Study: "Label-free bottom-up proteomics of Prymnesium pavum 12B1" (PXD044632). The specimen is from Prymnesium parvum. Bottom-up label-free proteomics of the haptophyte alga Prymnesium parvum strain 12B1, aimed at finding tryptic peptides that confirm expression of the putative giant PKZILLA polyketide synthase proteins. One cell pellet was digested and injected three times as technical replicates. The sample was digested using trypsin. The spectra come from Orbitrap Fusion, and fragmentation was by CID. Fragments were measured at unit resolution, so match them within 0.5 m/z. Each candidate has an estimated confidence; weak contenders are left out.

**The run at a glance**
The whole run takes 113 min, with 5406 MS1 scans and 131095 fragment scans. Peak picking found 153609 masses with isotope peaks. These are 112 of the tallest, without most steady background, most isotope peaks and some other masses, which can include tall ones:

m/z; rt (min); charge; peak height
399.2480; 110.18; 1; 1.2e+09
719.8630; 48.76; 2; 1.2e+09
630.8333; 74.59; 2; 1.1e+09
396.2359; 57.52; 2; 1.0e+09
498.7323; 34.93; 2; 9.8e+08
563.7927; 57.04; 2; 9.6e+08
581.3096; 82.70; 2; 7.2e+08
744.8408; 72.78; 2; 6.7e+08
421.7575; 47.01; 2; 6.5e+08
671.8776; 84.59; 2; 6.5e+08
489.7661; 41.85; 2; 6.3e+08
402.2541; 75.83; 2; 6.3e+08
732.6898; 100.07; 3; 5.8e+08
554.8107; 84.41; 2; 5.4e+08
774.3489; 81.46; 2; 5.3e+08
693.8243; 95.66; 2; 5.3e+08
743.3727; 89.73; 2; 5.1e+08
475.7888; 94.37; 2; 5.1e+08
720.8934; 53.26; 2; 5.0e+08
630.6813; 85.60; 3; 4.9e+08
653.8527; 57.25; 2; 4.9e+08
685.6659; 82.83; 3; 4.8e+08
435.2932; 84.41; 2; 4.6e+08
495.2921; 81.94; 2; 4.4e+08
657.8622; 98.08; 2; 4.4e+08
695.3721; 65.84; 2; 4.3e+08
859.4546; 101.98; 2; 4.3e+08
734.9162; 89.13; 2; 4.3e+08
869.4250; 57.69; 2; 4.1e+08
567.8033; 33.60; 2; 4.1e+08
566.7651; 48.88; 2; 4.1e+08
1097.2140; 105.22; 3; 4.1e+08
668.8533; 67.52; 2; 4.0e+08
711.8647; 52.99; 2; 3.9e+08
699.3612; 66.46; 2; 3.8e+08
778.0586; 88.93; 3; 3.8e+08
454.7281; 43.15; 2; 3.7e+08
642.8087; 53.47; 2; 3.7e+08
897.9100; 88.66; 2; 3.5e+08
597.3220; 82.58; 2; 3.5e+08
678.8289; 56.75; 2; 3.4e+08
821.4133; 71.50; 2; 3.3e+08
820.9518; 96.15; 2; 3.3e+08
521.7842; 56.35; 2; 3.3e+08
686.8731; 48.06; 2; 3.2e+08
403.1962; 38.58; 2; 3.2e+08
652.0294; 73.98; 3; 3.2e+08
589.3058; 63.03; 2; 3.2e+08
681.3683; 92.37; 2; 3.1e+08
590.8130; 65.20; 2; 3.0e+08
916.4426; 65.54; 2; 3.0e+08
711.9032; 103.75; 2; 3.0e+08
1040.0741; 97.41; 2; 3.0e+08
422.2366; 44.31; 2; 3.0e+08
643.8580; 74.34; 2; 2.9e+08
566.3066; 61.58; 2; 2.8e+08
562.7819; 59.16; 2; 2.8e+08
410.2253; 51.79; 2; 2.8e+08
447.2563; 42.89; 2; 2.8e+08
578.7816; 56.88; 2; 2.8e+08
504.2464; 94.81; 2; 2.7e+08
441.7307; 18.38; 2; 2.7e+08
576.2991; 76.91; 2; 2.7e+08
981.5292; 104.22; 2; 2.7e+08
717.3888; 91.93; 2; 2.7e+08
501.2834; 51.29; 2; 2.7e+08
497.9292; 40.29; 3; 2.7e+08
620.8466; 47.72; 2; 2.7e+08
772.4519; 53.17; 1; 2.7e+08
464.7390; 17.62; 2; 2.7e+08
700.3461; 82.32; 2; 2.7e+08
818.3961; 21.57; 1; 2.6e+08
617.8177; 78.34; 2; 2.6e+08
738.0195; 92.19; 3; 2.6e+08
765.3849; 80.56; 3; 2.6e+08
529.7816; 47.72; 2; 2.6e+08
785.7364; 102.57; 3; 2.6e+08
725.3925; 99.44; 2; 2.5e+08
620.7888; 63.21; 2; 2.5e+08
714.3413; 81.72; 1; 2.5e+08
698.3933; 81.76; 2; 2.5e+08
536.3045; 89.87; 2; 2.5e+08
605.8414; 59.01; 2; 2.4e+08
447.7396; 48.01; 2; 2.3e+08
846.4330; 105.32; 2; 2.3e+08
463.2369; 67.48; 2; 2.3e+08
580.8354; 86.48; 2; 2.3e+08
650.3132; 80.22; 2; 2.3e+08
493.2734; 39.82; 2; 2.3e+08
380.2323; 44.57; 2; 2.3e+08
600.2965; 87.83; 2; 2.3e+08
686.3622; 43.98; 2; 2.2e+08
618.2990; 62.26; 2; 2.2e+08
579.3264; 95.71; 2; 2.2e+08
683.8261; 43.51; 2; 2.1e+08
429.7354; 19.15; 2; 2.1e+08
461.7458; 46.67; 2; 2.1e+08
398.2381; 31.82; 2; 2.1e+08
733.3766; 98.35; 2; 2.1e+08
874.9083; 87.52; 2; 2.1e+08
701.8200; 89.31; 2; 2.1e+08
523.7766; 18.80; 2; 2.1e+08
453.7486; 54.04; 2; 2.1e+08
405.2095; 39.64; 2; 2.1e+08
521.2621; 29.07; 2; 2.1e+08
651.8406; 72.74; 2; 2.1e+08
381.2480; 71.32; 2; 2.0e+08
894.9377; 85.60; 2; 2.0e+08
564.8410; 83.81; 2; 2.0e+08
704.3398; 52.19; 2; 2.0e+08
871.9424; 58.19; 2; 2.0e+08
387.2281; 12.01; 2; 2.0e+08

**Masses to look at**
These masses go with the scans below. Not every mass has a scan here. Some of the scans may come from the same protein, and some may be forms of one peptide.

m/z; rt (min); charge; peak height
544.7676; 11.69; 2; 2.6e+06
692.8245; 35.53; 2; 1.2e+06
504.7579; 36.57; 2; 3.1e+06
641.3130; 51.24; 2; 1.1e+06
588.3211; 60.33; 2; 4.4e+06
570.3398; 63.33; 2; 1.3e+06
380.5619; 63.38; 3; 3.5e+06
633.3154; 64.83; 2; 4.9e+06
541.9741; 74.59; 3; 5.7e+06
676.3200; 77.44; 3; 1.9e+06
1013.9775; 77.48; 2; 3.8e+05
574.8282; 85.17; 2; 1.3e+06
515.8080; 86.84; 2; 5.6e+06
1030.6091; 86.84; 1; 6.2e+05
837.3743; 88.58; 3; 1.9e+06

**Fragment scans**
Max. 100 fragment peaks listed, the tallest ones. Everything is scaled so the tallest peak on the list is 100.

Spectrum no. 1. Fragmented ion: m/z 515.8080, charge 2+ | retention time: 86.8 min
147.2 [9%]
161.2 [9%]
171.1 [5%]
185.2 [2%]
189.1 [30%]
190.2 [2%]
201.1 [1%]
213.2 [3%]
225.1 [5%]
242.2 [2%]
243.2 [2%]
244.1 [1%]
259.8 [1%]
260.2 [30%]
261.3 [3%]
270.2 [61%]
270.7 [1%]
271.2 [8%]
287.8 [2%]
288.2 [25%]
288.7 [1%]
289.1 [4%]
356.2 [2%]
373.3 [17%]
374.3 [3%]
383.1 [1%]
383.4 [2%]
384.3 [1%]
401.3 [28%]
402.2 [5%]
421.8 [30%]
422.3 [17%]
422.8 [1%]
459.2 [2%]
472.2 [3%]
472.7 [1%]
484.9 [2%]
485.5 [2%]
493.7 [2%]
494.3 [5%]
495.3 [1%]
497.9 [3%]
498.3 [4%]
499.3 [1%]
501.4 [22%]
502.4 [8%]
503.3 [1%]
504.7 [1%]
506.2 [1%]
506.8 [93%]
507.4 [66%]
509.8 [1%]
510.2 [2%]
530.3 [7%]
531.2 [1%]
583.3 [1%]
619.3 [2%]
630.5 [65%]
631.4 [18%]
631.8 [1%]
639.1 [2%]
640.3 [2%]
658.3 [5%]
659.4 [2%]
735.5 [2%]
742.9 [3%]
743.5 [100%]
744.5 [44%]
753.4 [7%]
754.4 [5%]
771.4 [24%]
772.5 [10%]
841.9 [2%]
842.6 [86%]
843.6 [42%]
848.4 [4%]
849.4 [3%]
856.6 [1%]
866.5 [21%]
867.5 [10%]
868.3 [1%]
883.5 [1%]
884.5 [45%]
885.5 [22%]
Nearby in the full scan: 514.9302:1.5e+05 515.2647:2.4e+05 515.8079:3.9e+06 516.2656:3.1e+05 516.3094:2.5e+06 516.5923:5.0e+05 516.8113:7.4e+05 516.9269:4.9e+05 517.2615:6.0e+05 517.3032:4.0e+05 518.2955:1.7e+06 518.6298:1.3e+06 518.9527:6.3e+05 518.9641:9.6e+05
Identified fragments: y1 = 147.2 | y3 = 373.3 | y4 = 501.4 | y5 = 630.5 | y6 = 743.5 | y7 = 842.6 | y7^2+ = 421.8 | b2 = 189.1 | b3 = 288.2 | b4 = 401.3 | b5 = 530.3 | b6 = 658.3 | b7 = 771.4 | b8 = 884.5 | y2-18 = 242.2 | y2-17 = 243.2 | y3-17 = 356.2 | b2-18 = 171.1 | b3-18 = 270.2 | b7-18 = 753.4 | b8-18 = 866.5 | a2 = 161.2 | y2 or a3 = 260.2 | precursor-18^2+ = 506.8 | y3 13C = 374.3 | b4 13C = 402.2 | y4 13C = 502.4 | b5 13C = 531.2 | y5 13C = 631.4 | b6 13C = 659.4 | y6 13C = 744.5 | b7 13C = 772.5 | y7 13C = 843.6 | b8 13C = 885.5
Best match: STVLEQLIK
Chance of being right: 0.99
Runners-up: none in contention

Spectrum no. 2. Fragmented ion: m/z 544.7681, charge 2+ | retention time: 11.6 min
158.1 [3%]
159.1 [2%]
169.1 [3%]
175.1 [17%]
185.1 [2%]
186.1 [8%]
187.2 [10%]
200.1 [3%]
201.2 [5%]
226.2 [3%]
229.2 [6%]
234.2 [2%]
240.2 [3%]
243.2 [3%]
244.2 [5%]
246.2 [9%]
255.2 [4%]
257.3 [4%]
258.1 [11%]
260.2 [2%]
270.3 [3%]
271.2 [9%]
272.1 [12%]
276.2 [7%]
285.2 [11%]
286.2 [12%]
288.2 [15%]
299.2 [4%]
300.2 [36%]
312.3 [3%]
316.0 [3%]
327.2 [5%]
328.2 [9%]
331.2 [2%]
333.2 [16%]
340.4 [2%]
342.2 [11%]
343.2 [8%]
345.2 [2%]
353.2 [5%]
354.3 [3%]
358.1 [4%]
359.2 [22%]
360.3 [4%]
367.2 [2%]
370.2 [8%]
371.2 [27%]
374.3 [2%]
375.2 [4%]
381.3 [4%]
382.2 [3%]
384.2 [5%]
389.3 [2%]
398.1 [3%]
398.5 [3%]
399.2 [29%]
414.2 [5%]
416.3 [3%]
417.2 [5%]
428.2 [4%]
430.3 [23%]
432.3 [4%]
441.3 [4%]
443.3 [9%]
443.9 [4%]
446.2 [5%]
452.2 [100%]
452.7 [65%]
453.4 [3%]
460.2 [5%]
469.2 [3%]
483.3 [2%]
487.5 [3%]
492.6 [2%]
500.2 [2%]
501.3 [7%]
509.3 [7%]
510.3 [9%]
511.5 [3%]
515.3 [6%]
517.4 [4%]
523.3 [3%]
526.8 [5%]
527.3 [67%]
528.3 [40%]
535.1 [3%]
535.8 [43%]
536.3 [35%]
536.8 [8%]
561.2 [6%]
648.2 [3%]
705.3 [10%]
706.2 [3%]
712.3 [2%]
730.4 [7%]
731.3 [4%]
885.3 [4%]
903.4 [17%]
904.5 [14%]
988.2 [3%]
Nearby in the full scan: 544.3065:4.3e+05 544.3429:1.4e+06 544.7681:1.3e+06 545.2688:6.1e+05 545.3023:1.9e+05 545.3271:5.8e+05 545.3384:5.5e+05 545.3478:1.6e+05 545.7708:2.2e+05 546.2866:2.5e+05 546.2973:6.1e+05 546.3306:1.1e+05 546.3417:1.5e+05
Identified fragments: y1 = 175.1 | y3 = 359.2 | y4 = 460.2 | y5 = 561.2 | y7 = 705.3 | y9 = 903.4 | y9^2+ = 452.2 | b2 = 186.1 | b4 = 384.2 | b8 = 730.4 | y2-18 = 244.2 | y3-17 = 342.2 | y5-18^2+ = 272.1 | b2-17 = 169.1 | b4-17 = 367.2 | b6-18 = 510.3 | b8-18 = 712.3 | a3 = 255.2 | y4-17 or y9-18^2+ = 443.3 | precursor-18^2+ = 535.8 | y3 13C = 360.3 | b6-18 13C = 511.5 | y7 13C = 706.2 | b8 13C = 731.3
Best match: ANPTGSTTPSR
Chance of being right: 0.99
Runners-up: none in contention

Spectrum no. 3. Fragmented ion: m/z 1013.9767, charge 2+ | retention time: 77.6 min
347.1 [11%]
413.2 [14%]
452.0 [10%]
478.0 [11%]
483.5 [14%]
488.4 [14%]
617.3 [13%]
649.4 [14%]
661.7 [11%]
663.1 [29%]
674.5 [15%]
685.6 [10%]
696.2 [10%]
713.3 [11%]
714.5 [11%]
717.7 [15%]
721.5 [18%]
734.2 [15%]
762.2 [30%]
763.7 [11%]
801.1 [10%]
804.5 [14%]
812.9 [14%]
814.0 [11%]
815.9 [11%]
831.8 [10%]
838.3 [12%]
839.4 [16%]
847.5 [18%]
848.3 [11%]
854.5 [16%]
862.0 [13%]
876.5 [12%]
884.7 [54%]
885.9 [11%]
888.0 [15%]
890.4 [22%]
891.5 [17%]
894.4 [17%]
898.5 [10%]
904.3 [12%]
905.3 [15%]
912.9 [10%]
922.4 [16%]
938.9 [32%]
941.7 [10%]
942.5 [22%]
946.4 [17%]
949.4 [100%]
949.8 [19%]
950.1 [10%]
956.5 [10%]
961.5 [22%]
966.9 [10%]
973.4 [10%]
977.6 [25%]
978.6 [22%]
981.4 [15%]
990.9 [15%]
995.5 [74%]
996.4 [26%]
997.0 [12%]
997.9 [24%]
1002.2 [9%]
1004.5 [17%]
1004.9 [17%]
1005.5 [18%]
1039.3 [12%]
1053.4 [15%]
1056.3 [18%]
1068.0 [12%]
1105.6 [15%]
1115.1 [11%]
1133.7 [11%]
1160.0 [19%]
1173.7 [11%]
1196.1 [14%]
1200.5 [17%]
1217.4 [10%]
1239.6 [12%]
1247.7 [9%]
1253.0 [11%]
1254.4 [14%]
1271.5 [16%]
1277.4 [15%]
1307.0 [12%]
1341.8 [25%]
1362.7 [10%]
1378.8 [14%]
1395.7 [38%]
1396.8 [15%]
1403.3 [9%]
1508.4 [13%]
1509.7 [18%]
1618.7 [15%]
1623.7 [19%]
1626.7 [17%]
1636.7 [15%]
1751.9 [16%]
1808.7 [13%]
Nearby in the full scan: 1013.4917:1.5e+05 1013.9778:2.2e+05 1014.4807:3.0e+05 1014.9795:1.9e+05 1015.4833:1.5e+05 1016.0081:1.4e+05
Identified fragments: y6 = 649.4 | y8 = 894.4 | y9 = 995.5 | y12^2+ = 663.1 | y13 = 1395.7 | y15 = 1636.7 | y16 = 1751.9 | b10 = 1133.7 | b11 = 1247.7 | b12 = 1378.8 | b15 = 1623.7 | b6-18 = 685.6 | a7 = 804.5 | y16^2+ or y8-18 = 876.5 | precursor-18^2+ = 1004.9 | y9 13C = 996.4 | y13 13C = 1396.8
Best match: FKDQIAESLTNMSSAC[Carbamidomethyl]PK
Chance of being right: 0.99
Runners-up: none in contention

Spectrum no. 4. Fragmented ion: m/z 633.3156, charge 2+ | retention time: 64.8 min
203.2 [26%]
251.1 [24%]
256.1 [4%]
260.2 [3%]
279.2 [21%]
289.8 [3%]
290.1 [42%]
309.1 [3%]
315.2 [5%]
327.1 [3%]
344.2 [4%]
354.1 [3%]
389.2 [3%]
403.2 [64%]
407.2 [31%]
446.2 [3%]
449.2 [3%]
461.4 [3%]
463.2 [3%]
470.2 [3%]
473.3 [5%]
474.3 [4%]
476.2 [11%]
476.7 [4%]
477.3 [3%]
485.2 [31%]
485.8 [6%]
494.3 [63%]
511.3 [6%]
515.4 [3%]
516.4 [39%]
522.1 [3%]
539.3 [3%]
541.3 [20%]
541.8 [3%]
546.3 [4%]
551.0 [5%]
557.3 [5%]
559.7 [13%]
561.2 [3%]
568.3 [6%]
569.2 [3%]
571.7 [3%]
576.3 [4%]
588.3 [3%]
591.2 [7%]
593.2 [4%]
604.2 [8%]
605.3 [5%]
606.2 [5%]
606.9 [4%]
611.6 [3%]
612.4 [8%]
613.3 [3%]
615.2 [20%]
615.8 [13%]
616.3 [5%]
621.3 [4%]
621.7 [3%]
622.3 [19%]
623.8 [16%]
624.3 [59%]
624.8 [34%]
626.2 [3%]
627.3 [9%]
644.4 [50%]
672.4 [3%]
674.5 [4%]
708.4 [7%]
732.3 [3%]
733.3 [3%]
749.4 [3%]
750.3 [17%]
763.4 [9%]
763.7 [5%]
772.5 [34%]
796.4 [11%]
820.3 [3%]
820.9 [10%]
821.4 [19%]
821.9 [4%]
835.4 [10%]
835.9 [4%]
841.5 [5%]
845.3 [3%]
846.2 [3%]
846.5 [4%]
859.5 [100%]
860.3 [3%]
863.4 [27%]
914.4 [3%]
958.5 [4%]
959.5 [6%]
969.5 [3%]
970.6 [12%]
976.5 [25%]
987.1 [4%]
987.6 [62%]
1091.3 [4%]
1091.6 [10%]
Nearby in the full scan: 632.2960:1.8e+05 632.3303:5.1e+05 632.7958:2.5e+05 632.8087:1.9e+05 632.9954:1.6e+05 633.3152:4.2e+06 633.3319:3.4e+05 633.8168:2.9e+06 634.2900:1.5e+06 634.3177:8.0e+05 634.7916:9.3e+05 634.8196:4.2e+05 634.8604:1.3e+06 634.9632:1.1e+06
Identified fragments: y2 = 290.1 | y3 = 403.2 | y4 = 516.4 | y5 = 644.4 | y6 = 772.5 | y7 = 859.5 | y8 = 987.6 | y9^2+ = 559.7 | b2 = 279.2 | b3 = 407.2 | b4 = 494.3 | b5 = 622.3 | b6 = 750.3 | b7 = 863.4 | b8 = 976.5 | b9 = 1091.6 | y5-17 = 627.3 | y7-18 = 841.5 | y8-17 = 970.6 | b3-18 = 389.2 | b4-18 = 476.2 | b5-18 = 604.2 | b6-18 = 732.3 | b7-17 = 846.5 | b8-18 = 958.5 | b8-17 = 959.5 | a2 = 251.1 | a7 = 835.4 | precursor-18^2+ = 624.3
Best match: FMQSQQLLDR
Chance of being right: 0.99
Runners-up: none in contention

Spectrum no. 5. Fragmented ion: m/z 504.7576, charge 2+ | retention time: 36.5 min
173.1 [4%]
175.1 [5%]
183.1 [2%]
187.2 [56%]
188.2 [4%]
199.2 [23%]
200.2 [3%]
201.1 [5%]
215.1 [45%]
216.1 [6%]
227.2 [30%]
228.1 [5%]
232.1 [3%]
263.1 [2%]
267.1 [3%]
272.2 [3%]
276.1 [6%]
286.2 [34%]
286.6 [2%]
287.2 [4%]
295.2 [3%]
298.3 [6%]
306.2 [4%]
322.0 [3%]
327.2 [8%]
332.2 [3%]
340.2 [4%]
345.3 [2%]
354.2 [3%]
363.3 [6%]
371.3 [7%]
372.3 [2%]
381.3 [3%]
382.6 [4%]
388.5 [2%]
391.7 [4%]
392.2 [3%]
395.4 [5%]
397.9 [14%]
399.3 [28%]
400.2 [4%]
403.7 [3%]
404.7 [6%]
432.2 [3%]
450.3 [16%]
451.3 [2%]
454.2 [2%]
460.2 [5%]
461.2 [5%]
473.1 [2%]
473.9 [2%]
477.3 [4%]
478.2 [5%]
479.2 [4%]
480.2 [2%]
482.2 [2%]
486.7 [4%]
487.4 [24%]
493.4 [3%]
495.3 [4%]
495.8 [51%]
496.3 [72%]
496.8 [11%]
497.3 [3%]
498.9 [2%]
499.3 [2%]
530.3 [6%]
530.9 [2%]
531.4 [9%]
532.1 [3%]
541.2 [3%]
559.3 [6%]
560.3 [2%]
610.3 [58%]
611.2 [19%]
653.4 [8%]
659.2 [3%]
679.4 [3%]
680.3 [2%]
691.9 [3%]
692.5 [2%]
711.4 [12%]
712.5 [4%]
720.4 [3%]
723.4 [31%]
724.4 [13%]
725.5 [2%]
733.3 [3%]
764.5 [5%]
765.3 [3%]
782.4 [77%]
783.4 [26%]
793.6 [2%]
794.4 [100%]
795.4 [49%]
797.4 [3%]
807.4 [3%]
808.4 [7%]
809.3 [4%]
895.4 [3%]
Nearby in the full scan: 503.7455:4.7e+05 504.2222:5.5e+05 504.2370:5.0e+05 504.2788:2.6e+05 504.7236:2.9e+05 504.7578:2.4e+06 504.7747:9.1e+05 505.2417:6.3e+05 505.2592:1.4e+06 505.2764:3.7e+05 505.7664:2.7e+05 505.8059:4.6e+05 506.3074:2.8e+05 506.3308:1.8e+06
Identified fragments: y1 = 175.1 | y2 = 276.1 | y3 = 363.3 | y4 = 450.3 | y5 = 610.3 | y6 = 723.4 | y7 = 794.4 | y7^2+ = 397.9 | b2 = 215.1 | b3 = 286.2 | b4 = 399.3 | b5 = 559.3 | b7 = 733.3 | y4-18 = 432.2 | b4-18 = 381.3 | a2 = 187.2 | a5 = 531.4 | precursor-18^2+ = 496.3 | b4 13C = 400.2 | y4 13C = 451.3 | b5 13C = 560.3 | y5 13C = 611.2 | y6 13C = 724.4 | y7 13C = 795.4
Best match: TLALC[Carbamidomethyl]SSTR
Chance of being right: 0.99
Runners-up: none in contention

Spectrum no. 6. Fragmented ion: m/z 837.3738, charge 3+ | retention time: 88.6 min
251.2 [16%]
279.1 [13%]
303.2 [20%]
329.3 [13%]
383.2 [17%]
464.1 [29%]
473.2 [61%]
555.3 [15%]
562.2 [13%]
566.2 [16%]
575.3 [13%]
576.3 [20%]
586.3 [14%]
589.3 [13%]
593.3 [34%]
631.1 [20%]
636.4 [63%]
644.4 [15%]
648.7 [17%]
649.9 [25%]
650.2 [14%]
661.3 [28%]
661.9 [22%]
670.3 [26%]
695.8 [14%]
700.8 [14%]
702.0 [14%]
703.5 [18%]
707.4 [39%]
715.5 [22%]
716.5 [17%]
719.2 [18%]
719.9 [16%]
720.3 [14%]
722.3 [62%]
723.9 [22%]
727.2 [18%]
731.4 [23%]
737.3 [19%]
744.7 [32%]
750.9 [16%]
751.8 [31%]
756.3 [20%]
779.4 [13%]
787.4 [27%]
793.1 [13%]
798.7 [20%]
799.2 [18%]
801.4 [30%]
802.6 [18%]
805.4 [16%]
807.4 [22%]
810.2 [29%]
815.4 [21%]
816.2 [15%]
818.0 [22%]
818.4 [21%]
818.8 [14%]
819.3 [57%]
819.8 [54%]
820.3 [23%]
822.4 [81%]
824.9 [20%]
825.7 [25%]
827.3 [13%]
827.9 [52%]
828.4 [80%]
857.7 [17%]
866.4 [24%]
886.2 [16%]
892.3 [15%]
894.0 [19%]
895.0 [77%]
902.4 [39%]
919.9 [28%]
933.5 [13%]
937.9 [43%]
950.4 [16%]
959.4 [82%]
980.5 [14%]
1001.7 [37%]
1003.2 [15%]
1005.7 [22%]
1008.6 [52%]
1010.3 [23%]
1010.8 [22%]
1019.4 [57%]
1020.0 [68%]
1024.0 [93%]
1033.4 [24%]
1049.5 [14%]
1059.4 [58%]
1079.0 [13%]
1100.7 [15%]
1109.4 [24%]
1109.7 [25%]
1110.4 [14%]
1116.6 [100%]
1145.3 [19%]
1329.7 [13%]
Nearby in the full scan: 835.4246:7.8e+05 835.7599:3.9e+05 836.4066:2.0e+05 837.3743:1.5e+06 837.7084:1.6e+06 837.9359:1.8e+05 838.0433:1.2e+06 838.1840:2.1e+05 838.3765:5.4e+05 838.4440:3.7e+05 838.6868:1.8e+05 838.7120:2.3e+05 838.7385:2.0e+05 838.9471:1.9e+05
Identified fragments: y2 = 303.2 | y4 = 473.2 | y5 = 636.4 | y6 = 707.4 | y7 = 822.4 | y8 = 1008.6 | y9 = 1109.7 | y13^2+ = 787.4 | y15^2+ = 866.4 | y16^2+ = 895.0 | y17^2+ = 959.4 | y18^2+ = 1024.0 | y19^2+ = 1059.4 | y20^2+ = 1116.6 | y20^3+ = 744.7 | b2 = 279.1 | b4 = 464.1 | b5 = 593.3 | b6 = 722.3 | b7 = 779.4 | b14^2+ = 751.8 | b16^2+ = 902.4 | b17^2+ = 937.9 | b18^2+ = 1019.4 | y7-17 = 805.4 | b8-17 = 819.3
Best match: DYNAEEGGTVEHVTWDAYGLQR
Chance of being right: 0.99
Runners-up: none in contention

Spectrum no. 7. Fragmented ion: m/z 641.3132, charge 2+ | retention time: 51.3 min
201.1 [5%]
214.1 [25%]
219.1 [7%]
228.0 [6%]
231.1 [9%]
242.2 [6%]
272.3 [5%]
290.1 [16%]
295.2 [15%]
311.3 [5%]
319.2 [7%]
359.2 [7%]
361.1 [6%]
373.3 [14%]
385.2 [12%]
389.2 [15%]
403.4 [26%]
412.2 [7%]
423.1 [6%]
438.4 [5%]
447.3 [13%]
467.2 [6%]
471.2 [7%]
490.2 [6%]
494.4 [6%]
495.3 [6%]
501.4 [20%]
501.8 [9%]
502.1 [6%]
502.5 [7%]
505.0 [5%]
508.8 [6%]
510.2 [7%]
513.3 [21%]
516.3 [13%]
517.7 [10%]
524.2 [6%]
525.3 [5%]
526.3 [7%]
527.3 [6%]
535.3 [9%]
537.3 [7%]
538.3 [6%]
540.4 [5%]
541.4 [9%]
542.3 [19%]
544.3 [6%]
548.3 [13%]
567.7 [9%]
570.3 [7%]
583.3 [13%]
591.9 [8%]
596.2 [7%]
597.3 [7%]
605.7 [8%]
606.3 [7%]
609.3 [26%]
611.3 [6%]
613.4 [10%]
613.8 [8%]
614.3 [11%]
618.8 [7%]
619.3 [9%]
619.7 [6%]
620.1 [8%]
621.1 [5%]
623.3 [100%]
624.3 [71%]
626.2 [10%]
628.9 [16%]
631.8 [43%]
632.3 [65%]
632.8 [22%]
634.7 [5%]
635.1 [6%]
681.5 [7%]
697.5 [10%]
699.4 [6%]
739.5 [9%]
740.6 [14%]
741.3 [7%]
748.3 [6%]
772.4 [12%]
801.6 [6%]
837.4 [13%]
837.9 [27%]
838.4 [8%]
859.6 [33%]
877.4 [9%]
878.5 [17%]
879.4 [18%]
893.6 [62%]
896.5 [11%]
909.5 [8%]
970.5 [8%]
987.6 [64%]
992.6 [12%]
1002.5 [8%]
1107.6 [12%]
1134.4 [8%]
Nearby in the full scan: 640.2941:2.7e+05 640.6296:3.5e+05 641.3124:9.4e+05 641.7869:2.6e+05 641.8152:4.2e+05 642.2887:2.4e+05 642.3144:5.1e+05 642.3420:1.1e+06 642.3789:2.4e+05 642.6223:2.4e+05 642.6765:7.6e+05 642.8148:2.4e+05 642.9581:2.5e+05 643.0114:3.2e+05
Against scan 4, the neutral mass is about 16.00 Da heavier. The peaks in common include scan 4's y2, y3, y4, y6, y7 and y8. Shifted by that mass: that scan's b2 to 295.2, b3 to 423.1, b4 to 510.2, b7 to 879.4, b8 to 992.6.
Identified fragments: y2 = 290.1 | y3 = 403.4 | y4 = 516.3 | y6 = 772.4 | y7 = 859.6 | y8 = 987.6 | y9 = 1134.4 | y9^2+ = 567.7 | b2 = 295.2 | b3 = 423.1 | b4 = 510.2 | b7 = 879.4 | b8 = 992.6 | b9 = 1107.6 | y2-18 = 272.3 | y3-18 = 385.2 | y8-17 = 970.5 | b6-18 = 748.3 | precursor-18^2+ = 632.3
Best match: FM[Oxidation]QSQQLLDR
Chance of being right: 0.99
Runners-up: none in contention

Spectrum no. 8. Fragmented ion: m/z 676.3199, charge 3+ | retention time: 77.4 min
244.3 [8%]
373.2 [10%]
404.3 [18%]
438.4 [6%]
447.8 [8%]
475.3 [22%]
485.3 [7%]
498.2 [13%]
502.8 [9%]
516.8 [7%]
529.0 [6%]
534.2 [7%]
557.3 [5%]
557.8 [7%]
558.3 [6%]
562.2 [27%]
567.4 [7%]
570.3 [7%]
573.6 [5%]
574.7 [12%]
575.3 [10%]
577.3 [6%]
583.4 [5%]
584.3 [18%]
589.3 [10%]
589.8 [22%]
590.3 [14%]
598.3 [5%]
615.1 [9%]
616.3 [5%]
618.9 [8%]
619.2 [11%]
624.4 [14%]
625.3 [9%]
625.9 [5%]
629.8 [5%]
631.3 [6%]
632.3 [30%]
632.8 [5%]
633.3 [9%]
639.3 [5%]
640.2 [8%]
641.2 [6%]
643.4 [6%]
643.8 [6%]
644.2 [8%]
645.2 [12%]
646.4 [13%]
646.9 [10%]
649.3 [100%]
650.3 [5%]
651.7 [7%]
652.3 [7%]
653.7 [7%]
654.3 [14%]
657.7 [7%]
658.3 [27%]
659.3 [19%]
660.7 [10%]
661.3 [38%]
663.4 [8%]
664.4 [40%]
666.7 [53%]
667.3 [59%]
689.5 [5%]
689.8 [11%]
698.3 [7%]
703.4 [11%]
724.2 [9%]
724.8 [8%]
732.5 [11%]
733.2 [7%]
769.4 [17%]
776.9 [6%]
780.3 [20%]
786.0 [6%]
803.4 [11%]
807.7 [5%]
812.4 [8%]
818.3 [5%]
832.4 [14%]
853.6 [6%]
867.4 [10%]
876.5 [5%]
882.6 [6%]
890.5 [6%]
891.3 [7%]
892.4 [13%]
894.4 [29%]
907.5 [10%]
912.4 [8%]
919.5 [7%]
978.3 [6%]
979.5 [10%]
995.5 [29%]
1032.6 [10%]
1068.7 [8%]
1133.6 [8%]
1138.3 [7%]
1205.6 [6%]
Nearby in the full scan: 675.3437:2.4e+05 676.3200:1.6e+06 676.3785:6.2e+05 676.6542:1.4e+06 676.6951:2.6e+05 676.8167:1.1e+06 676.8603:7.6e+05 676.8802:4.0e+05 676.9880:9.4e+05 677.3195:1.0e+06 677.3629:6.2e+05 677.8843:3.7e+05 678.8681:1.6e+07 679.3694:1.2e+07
Same neutral mass as scan 3, in a different charge state and at about the same time. Shared peaks include that scan's b10, y6, y8 and y9.
Identified fragments: y2 = 244.3 | y3 = 404.3 | y4 = 475.3 | y5 = 562.2 | y6 = 649.3 | y7 = 780.3 | y8 = 894.4 | y9 = 995.5 | y9^2+ = 498.2 | y11^2+ = 598.3 | y13^2+ = 698.3 | b6 = 703.4 | b7 = 832.4 | b8 = 919.5 | b9 = 1032.6 | b9^2+ = 516.8 | b10 = 1133.6 | b10^2+ = 567.4 | b11^2+ = 624.4 | b14^2+ = 776.9 | b15^2+ = 812.4 | b16^2+ = 892.4 | y6-18 = 631.3 | b3-18 = 373.2 | b5 or y6-17 = 632.3 | y6 13C = 650.3
Best match: FKDQIAESLTNMSSAC[Carbamidomethyl]PK
Chance of being right: 0.99
Runners-up: none in contention

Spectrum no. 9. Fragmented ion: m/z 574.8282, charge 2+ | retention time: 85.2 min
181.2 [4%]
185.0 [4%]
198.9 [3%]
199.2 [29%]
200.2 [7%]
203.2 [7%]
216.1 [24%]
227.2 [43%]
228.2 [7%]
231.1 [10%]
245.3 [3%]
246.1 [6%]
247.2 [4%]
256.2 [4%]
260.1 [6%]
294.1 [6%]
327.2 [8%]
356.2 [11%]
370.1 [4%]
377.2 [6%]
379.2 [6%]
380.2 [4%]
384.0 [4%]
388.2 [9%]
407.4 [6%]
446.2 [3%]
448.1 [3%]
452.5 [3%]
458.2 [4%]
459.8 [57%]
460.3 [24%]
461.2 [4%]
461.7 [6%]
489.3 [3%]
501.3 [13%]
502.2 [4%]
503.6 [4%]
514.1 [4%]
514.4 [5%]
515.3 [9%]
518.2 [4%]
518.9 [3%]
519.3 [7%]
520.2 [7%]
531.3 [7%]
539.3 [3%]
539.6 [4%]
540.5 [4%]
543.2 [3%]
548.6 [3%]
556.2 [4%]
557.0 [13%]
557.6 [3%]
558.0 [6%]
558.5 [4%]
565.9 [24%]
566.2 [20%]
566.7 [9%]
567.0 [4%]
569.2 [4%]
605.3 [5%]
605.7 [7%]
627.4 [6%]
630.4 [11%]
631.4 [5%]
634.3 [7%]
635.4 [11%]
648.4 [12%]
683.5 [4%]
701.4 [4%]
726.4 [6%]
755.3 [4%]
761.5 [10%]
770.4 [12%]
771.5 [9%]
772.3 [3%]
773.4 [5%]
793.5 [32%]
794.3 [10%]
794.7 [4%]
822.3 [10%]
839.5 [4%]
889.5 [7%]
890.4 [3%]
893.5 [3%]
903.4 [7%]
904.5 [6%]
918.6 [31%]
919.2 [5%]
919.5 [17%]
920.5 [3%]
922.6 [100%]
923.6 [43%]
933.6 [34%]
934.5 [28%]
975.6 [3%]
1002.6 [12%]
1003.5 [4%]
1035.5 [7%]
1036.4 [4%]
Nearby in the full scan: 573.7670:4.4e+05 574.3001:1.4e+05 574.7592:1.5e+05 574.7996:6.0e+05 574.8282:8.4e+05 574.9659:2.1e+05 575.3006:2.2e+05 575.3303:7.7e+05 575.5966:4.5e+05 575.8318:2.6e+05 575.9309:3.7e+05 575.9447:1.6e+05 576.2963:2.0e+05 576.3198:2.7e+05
Identified fragments: y2 = 260.1 | y3 = 388.2 | y6 = 793.5 | y7 = 922.6 | b2 = 227.2 | b3 = 356.2 | b4 = 519.3 | b5 = 648.4 | b6 = 761.5 | b7 = 889.5 | b8 = 1002.6 | a2 = 199.2 | y4 or b4-18 = 501.3 | y5 or b5-18 = 630.4 | precursor-18^2+ = 565.9 | y6 13C = 794.3 | b7 13C = 890.4 | y7 13C = 923.6 | b8 13C = 1003.5
Best match: LLEYELQLK
Chance of being right: 0.99
Runners-up: none in contention

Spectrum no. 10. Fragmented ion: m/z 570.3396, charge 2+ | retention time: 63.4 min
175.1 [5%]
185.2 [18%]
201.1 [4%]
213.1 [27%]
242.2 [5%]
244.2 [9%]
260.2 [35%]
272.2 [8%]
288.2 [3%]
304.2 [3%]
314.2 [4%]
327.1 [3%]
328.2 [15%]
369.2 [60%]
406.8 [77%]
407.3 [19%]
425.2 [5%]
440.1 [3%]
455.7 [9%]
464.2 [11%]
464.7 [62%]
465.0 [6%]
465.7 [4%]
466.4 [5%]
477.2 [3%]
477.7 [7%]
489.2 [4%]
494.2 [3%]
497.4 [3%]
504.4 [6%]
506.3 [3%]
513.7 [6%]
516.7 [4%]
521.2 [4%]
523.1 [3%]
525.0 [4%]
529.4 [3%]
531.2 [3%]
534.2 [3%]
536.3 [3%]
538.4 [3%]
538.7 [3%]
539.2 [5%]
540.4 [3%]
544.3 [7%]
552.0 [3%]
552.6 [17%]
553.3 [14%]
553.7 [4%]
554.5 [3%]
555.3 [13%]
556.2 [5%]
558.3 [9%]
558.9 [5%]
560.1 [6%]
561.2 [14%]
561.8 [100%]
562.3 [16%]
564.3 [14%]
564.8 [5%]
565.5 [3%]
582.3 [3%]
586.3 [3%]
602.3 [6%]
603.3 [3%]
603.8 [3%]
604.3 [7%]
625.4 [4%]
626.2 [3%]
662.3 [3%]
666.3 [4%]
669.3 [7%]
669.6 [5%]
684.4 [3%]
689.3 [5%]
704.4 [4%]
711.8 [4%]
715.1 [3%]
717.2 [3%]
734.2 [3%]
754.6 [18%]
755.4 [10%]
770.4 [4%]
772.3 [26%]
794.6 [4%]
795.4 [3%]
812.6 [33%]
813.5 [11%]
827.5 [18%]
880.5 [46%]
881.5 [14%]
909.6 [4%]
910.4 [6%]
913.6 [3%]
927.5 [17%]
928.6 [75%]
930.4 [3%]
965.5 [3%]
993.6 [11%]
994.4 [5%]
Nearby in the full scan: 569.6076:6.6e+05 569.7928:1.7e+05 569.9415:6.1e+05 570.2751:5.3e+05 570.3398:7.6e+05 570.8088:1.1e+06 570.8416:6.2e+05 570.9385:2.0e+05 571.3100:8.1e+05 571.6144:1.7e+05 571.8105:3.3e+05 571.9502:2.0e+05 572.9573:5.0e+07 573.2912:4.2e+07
Identified fragments: y2 = 260.2 | y5 = 602.3 | y7 = 812.6 | y7^2+ = 406.8 | y8 = 927.5 | y8^2+ = 464.7 | b2 = 213.1 | b3 = 328.2 | b4 = 425.2 | b5 = 538.4 | b8 = 880.5 | b9 = 993.6 | y2-18 = 242.2 | y8-18 = 909.6 | b4-18 = 407.3 | a2 = 185.2 | precursor-18^2+ = 561.8 | precursor-17^2+ = 562.3 | y5 13C = 603.3 | y7 13C = 813.5 | b8 13C = 881.5
Best match: VLDPLRGELK
Chance of being right: 0.99
Runners-up: none in contention

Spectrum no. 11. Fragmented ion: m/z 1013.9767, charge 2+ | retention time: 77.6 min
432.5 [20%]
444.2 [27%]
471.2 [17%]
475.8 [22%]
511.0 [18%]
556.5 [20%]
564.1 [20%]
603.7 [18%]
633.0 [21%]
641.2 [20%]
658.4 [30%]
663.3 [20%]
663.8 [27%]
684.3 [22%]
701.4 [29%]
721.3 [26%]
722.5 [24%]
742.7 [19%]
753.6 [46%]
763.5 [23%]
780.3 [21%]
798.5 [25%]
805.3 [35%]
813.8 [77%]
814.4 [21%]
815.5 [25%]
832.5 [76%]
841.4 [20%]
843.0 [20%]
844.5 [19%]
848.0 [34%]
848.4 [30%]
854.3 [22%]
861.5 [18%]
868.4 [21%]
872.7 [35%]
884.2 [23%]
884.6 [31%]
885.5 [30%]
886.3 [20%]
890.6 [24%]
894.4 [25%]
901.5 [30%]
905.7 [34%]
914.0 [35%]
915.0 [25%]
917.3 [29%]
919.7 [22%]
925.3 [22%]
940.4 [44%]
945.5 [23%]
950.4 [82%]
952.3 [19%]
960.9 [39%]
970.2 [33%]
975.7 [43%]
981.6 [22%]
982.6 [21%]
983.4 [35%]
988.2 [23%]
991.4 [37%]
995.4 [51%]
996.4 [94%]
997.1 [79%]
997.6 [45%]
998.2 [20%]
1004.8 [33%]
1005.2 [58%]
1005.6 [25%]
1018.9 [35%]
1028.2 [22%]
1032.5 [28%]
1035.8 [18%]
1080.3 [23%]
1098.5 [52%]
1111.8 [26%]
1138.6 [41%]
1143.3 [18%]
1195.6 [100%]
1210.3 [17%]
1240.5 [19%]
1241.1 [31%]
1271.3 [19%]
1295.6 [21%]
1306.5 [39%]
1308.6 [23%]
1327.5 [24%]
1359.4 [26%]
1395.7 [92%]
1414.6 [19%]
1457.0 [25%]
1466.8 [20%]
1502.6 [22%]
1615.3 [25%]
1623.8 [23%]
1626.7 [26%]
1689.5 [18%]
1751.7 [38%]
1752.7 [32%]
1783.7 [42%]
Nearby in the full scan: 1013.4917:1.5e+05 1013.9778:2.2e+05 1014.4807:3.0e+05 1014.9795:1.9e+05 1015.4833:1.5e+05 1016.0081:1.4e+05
Same precursor as scan 3 and at about the same time. The peaks in common include scan 3's b15, y8, y9, y13 and y16.
Identified fragments: y7 = 780.3 | y8 = 894.4 | y9 = 995.4 | y11 = 1195.6 | y13 = 1395.7 | y16 = 1751.7 | y17^2+ = 940.4 | b7 = 832.5 | b8 = 919.7 | b9 = 1032.5 | b15 = 1623.8 | b16 = 1783.7 | b7-18 = 814.4 | b7-17 = 815.5 | b8-18 = 901.5 | precursor-18^2+ = 1005.2 | y16 13C = 1752.7
Best match: FKDQIAESLTNMSSAC[Carbamidomethyl]PK
Chance of being right: 0.99
Runners-up: none in contention

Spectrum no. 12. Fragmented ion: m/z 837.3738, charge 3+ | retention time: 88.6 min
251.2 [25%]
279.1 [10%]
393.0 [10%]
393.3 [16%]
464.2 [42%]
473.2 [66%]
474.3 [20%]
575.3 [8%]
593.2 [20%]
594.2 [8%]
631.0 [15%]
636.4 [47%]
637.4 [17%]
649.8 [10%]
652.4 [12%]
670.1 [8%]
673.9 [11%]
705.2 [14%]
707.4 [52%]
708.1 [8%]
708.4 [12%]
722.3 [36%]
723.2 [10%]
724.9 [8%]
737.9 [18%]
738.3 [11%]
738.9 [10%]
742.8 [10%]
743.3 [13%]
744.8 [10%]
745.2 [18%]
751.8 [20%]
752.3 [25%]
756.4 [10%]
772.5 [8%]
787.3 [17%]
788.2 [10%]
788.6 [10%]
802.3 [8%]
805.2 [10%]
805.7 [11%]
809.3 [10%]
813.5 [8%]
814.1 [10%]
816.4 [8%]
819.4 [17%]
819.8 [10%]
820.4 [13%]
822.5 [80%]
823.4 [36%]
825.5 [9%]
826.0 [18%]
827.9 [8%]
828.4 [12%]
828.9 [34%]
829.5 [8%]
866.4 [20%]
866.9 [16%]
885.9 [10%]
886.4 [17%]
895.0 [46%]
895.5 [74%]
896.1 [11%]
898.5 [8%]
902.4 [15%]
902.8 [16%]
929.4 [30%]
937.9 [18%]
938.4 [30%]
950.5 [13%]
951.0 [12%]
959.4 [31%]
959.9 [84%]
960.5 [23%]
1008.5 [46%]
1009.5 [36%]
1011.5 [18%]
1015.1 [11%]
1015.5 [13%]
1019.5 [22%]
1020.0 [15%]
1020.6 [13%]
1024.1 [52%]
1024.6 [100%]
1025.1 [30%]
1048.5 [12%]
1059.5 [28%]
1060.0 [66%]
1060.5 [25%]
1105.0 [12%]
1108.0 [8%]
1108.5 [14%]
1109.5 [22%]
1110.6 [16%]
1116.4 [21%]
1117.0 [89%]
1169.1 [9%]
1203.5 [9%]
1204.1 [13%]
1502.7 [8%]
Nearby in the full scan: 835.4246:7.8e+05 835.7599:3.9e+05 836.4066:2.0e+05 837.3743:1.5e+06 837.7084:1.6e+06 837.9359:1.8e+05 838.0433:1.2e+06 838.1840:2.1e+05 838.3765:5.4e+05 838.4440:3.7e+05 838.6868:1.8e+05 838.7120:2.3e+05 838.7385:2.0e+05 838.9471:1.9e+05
The same precursor as scan 6 and at about the same time. Shared peaks include that scan's y8, y9, y13^2+, y15^2+, y16^2+, y17^2+, y18^2+ and y20^2+.
Identified fragments: y4 = 473.2 | y5 = 636.4 | y6 = 707.4 | y7 = 822.5 | y8 = 1008.5 | y9 = 1109.5 | y12^2+ = 737.9 | y13^2+ = 787.3 | y15^2+ = 866.4 | y16^2+ = 895.0 | y17^2+ = 959.9 | y18^2+ = 1024.1 | y19^2+ = 1060.0 | y20^2+ = 1117.0 | b2 = 279.1 | b3 = 393.3 | b4 = 464.2 | b5 = 593.2 | b6 = 722.3 | b14 = 1502.7 | b14^2+ = 751.8 | b16^2+ = 902.4 | b17^2+ = 937.9 | b20^2+ = 1105.0 | b5-18 = 575.3 | b6-17 = 705.2 | a2 = 251.2 | b18^2+ or b10-17 = 1019.5 | y4 13C = 474.3 | b5 13C = 594.2 | y5 13C = 637.4 | b6 13C = 723.2 | y7 13C = 823.4 | y8 13C = 1009.5 | y9 13C = 1110.6
Best match: DYNAEEGGTVEHVTWDAYGLQR
Chance of being right: 0.99
Runners-up: none in contention

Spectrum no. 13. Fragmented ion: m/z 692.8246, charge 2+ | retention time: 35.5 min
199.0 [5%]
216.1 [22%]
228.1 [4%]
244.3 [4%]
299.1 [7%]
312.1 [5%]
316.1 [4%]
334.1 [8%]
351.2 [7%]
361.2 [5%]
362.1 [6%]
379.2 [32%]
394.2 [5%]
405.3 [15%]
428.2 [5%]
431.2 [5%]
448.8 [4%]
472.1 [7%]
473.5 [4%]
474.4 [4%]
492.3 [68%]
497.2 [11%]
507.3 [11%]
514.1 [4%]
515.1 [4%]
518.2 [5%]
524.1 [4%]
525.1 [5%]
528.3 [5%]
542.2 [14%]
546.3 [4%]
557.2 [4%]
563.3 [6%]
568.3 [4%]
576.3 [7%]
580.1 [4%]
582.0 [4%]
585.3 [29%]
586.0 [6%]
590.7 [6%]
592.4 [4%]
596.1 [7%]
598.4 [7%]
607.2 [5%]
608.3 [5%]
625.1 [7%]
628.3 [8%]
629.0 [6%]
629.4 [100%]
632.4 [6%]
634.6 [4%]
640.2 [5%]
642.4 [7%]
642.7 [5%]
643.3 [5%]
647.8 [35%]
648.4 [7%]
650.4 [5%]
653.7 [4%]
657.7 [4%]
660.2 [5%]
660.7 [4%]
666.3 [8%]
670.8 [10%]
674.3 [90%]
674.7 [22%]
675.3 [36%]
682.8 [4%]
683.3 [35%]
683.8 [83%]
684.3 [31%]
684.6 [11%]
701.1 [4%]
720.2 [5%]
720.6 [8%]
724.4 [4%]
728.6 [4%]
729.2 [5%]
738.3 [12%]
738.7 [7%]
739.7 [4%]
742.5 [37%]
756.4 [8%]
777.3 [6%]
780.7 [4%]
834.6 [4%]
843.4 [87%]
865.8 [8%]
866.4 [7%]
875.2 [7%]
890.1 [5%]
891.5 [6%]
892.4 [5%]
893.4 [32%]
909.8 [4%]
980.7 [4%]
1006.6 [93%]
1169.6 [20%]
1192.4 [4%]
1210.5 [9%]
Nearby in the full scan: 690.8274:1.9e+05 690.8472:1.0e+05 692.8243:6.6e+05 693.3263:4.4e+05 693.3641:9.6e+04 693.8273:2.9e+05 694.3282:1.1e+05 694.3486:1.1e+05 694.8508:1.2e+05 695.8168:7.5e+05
Identified fragments: y3 = 405.3 | y4 = 492.3 | y5 = 629.4 | y6 = 742.5 | y7 = 843.4 | y8 = 1006.6 | y9 = 1169.6 | y9^2+ = 585.3 | b2 = 216.1 | b3 = 379.2 | b4 = 542.2 | b5 = 643.3 | b6 = 756.4 | b7 = 893.4 | b10 = 1210.5 | y6-18 = 724.4 | b2-17 = 199.0 | b3-18 = 361.2 | b3-17 = 362.1 | b6-18 = 738.3 | a3 = 351.2 | precursor-18^2+ = 683.8
Best match: TNYYTIHSTER
Chance of being right: 0.99
Runners-up: none in contention

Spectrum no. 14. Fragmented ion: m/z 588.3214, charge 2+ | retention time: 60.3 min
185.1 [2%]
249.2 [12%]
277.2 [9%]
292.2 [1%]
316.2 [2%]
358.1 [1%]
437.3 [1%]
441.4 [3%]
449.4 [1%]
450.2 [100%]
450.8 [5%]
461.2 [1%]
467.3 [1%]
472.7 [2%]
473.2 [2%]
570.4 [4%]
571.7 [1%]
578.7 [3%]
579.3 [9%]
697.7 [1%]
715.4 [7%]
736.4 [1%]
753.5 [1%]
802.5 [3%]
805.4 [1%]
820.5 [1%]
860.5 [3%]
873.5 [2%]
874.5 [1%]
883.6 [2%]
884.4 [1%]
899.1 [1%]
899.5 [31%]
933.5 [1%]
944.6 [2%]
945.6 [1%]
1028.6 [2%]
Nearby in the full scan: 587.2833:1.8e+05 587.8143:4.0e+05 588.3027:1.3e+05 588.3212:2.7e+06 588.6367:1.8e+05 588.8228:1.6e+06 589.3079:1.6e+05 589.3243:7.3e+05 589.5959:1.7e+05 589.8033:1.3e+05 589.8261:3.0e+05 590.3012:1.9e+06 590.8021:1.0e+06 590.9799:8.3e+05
Identified fragments: y6 = 715.4 | y7 = 802.5 | y8 = 899.5 | y8^2+ = 450.2 | b2 = 277.2 | b8 = 873.5 | y8-18^2+ = 441.4 | a2 = 249.2 | precursor-18^2+ = 579.3
Best match: YLPSPTTLQR
Chance of being right: 0.90
Runners-up: none in contention

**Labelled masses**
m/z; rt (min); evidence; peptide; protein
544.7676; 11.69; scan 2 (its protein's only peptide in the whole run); ANPTGSTTPSR; Uncharacterized protein (A0AB34JPD4) (rests on one peptide)
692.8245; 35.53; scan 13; TNYYTIHSTER; U-box domain-containing protein (A0AB34IGV7)
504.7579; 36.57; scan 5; TLALC[Carbamidomethyl]SSTR; U-box domain-containing protein (A0AB34IGV7)
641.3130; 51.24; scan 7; FM[Oxidation]QSQQLLDR; U-box domain-containing protein (A0AB34IGV7)
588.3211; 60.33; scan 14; YLPSPTTLQR; U-box domain-containing protein (A0AB34IGV7)
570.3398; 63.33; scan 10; VLDPLRGELK; U-box domain-containing protein (A0AB34IGV7)
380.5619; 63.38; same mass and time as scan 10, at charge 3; VLDPLRGELK; U-box domain-containing protein (A0AB34IGV7)
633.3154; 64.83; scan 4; FMQSQQLLDR; U-box domain-containing protein (A0AB34IGV7)
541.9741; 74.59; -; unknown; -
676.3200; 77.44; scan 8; FKDQIAESLTNMSSAC[Carbamidomethyl]PK; U-box domain-containing protein (A0AB34IGV7)
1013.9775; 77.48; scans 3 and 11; FKDQIAESLTNMSSAC[Carbamidomethyl]PK; U-box domain-containing protein (A0AB34IGV7)
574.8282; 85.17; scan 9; LLEYELQLK; U-box domain-containing protein (A0AB34IGV7)
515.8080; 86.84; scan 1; STVLEQLIK; U-box domain-containing protein (A0AB34IGV7)
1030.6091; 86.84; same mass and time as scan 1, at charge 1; STVLEQLIK; U-box domain-containing protein (A0AB34IGV7)
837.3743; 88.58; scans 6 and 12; DYNAEEGGTVEHVTWDAYGLQR; U-box domain-containing protein (A0AB34IGV7)

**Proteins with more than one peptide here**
- Scans 1, 3, 4, 5, 6, 7, 8, 9, 10, 11, 12, 13 and 14: 9 peptides of U-box domain-containing protein (AB1Y20_011561, A0AB34IGV7). These scans cover residues 118-139, 146-154, 178-187, 208-216, 377-386, 455-465, 524-532, 609-626 and 775-784 of its 867 residues.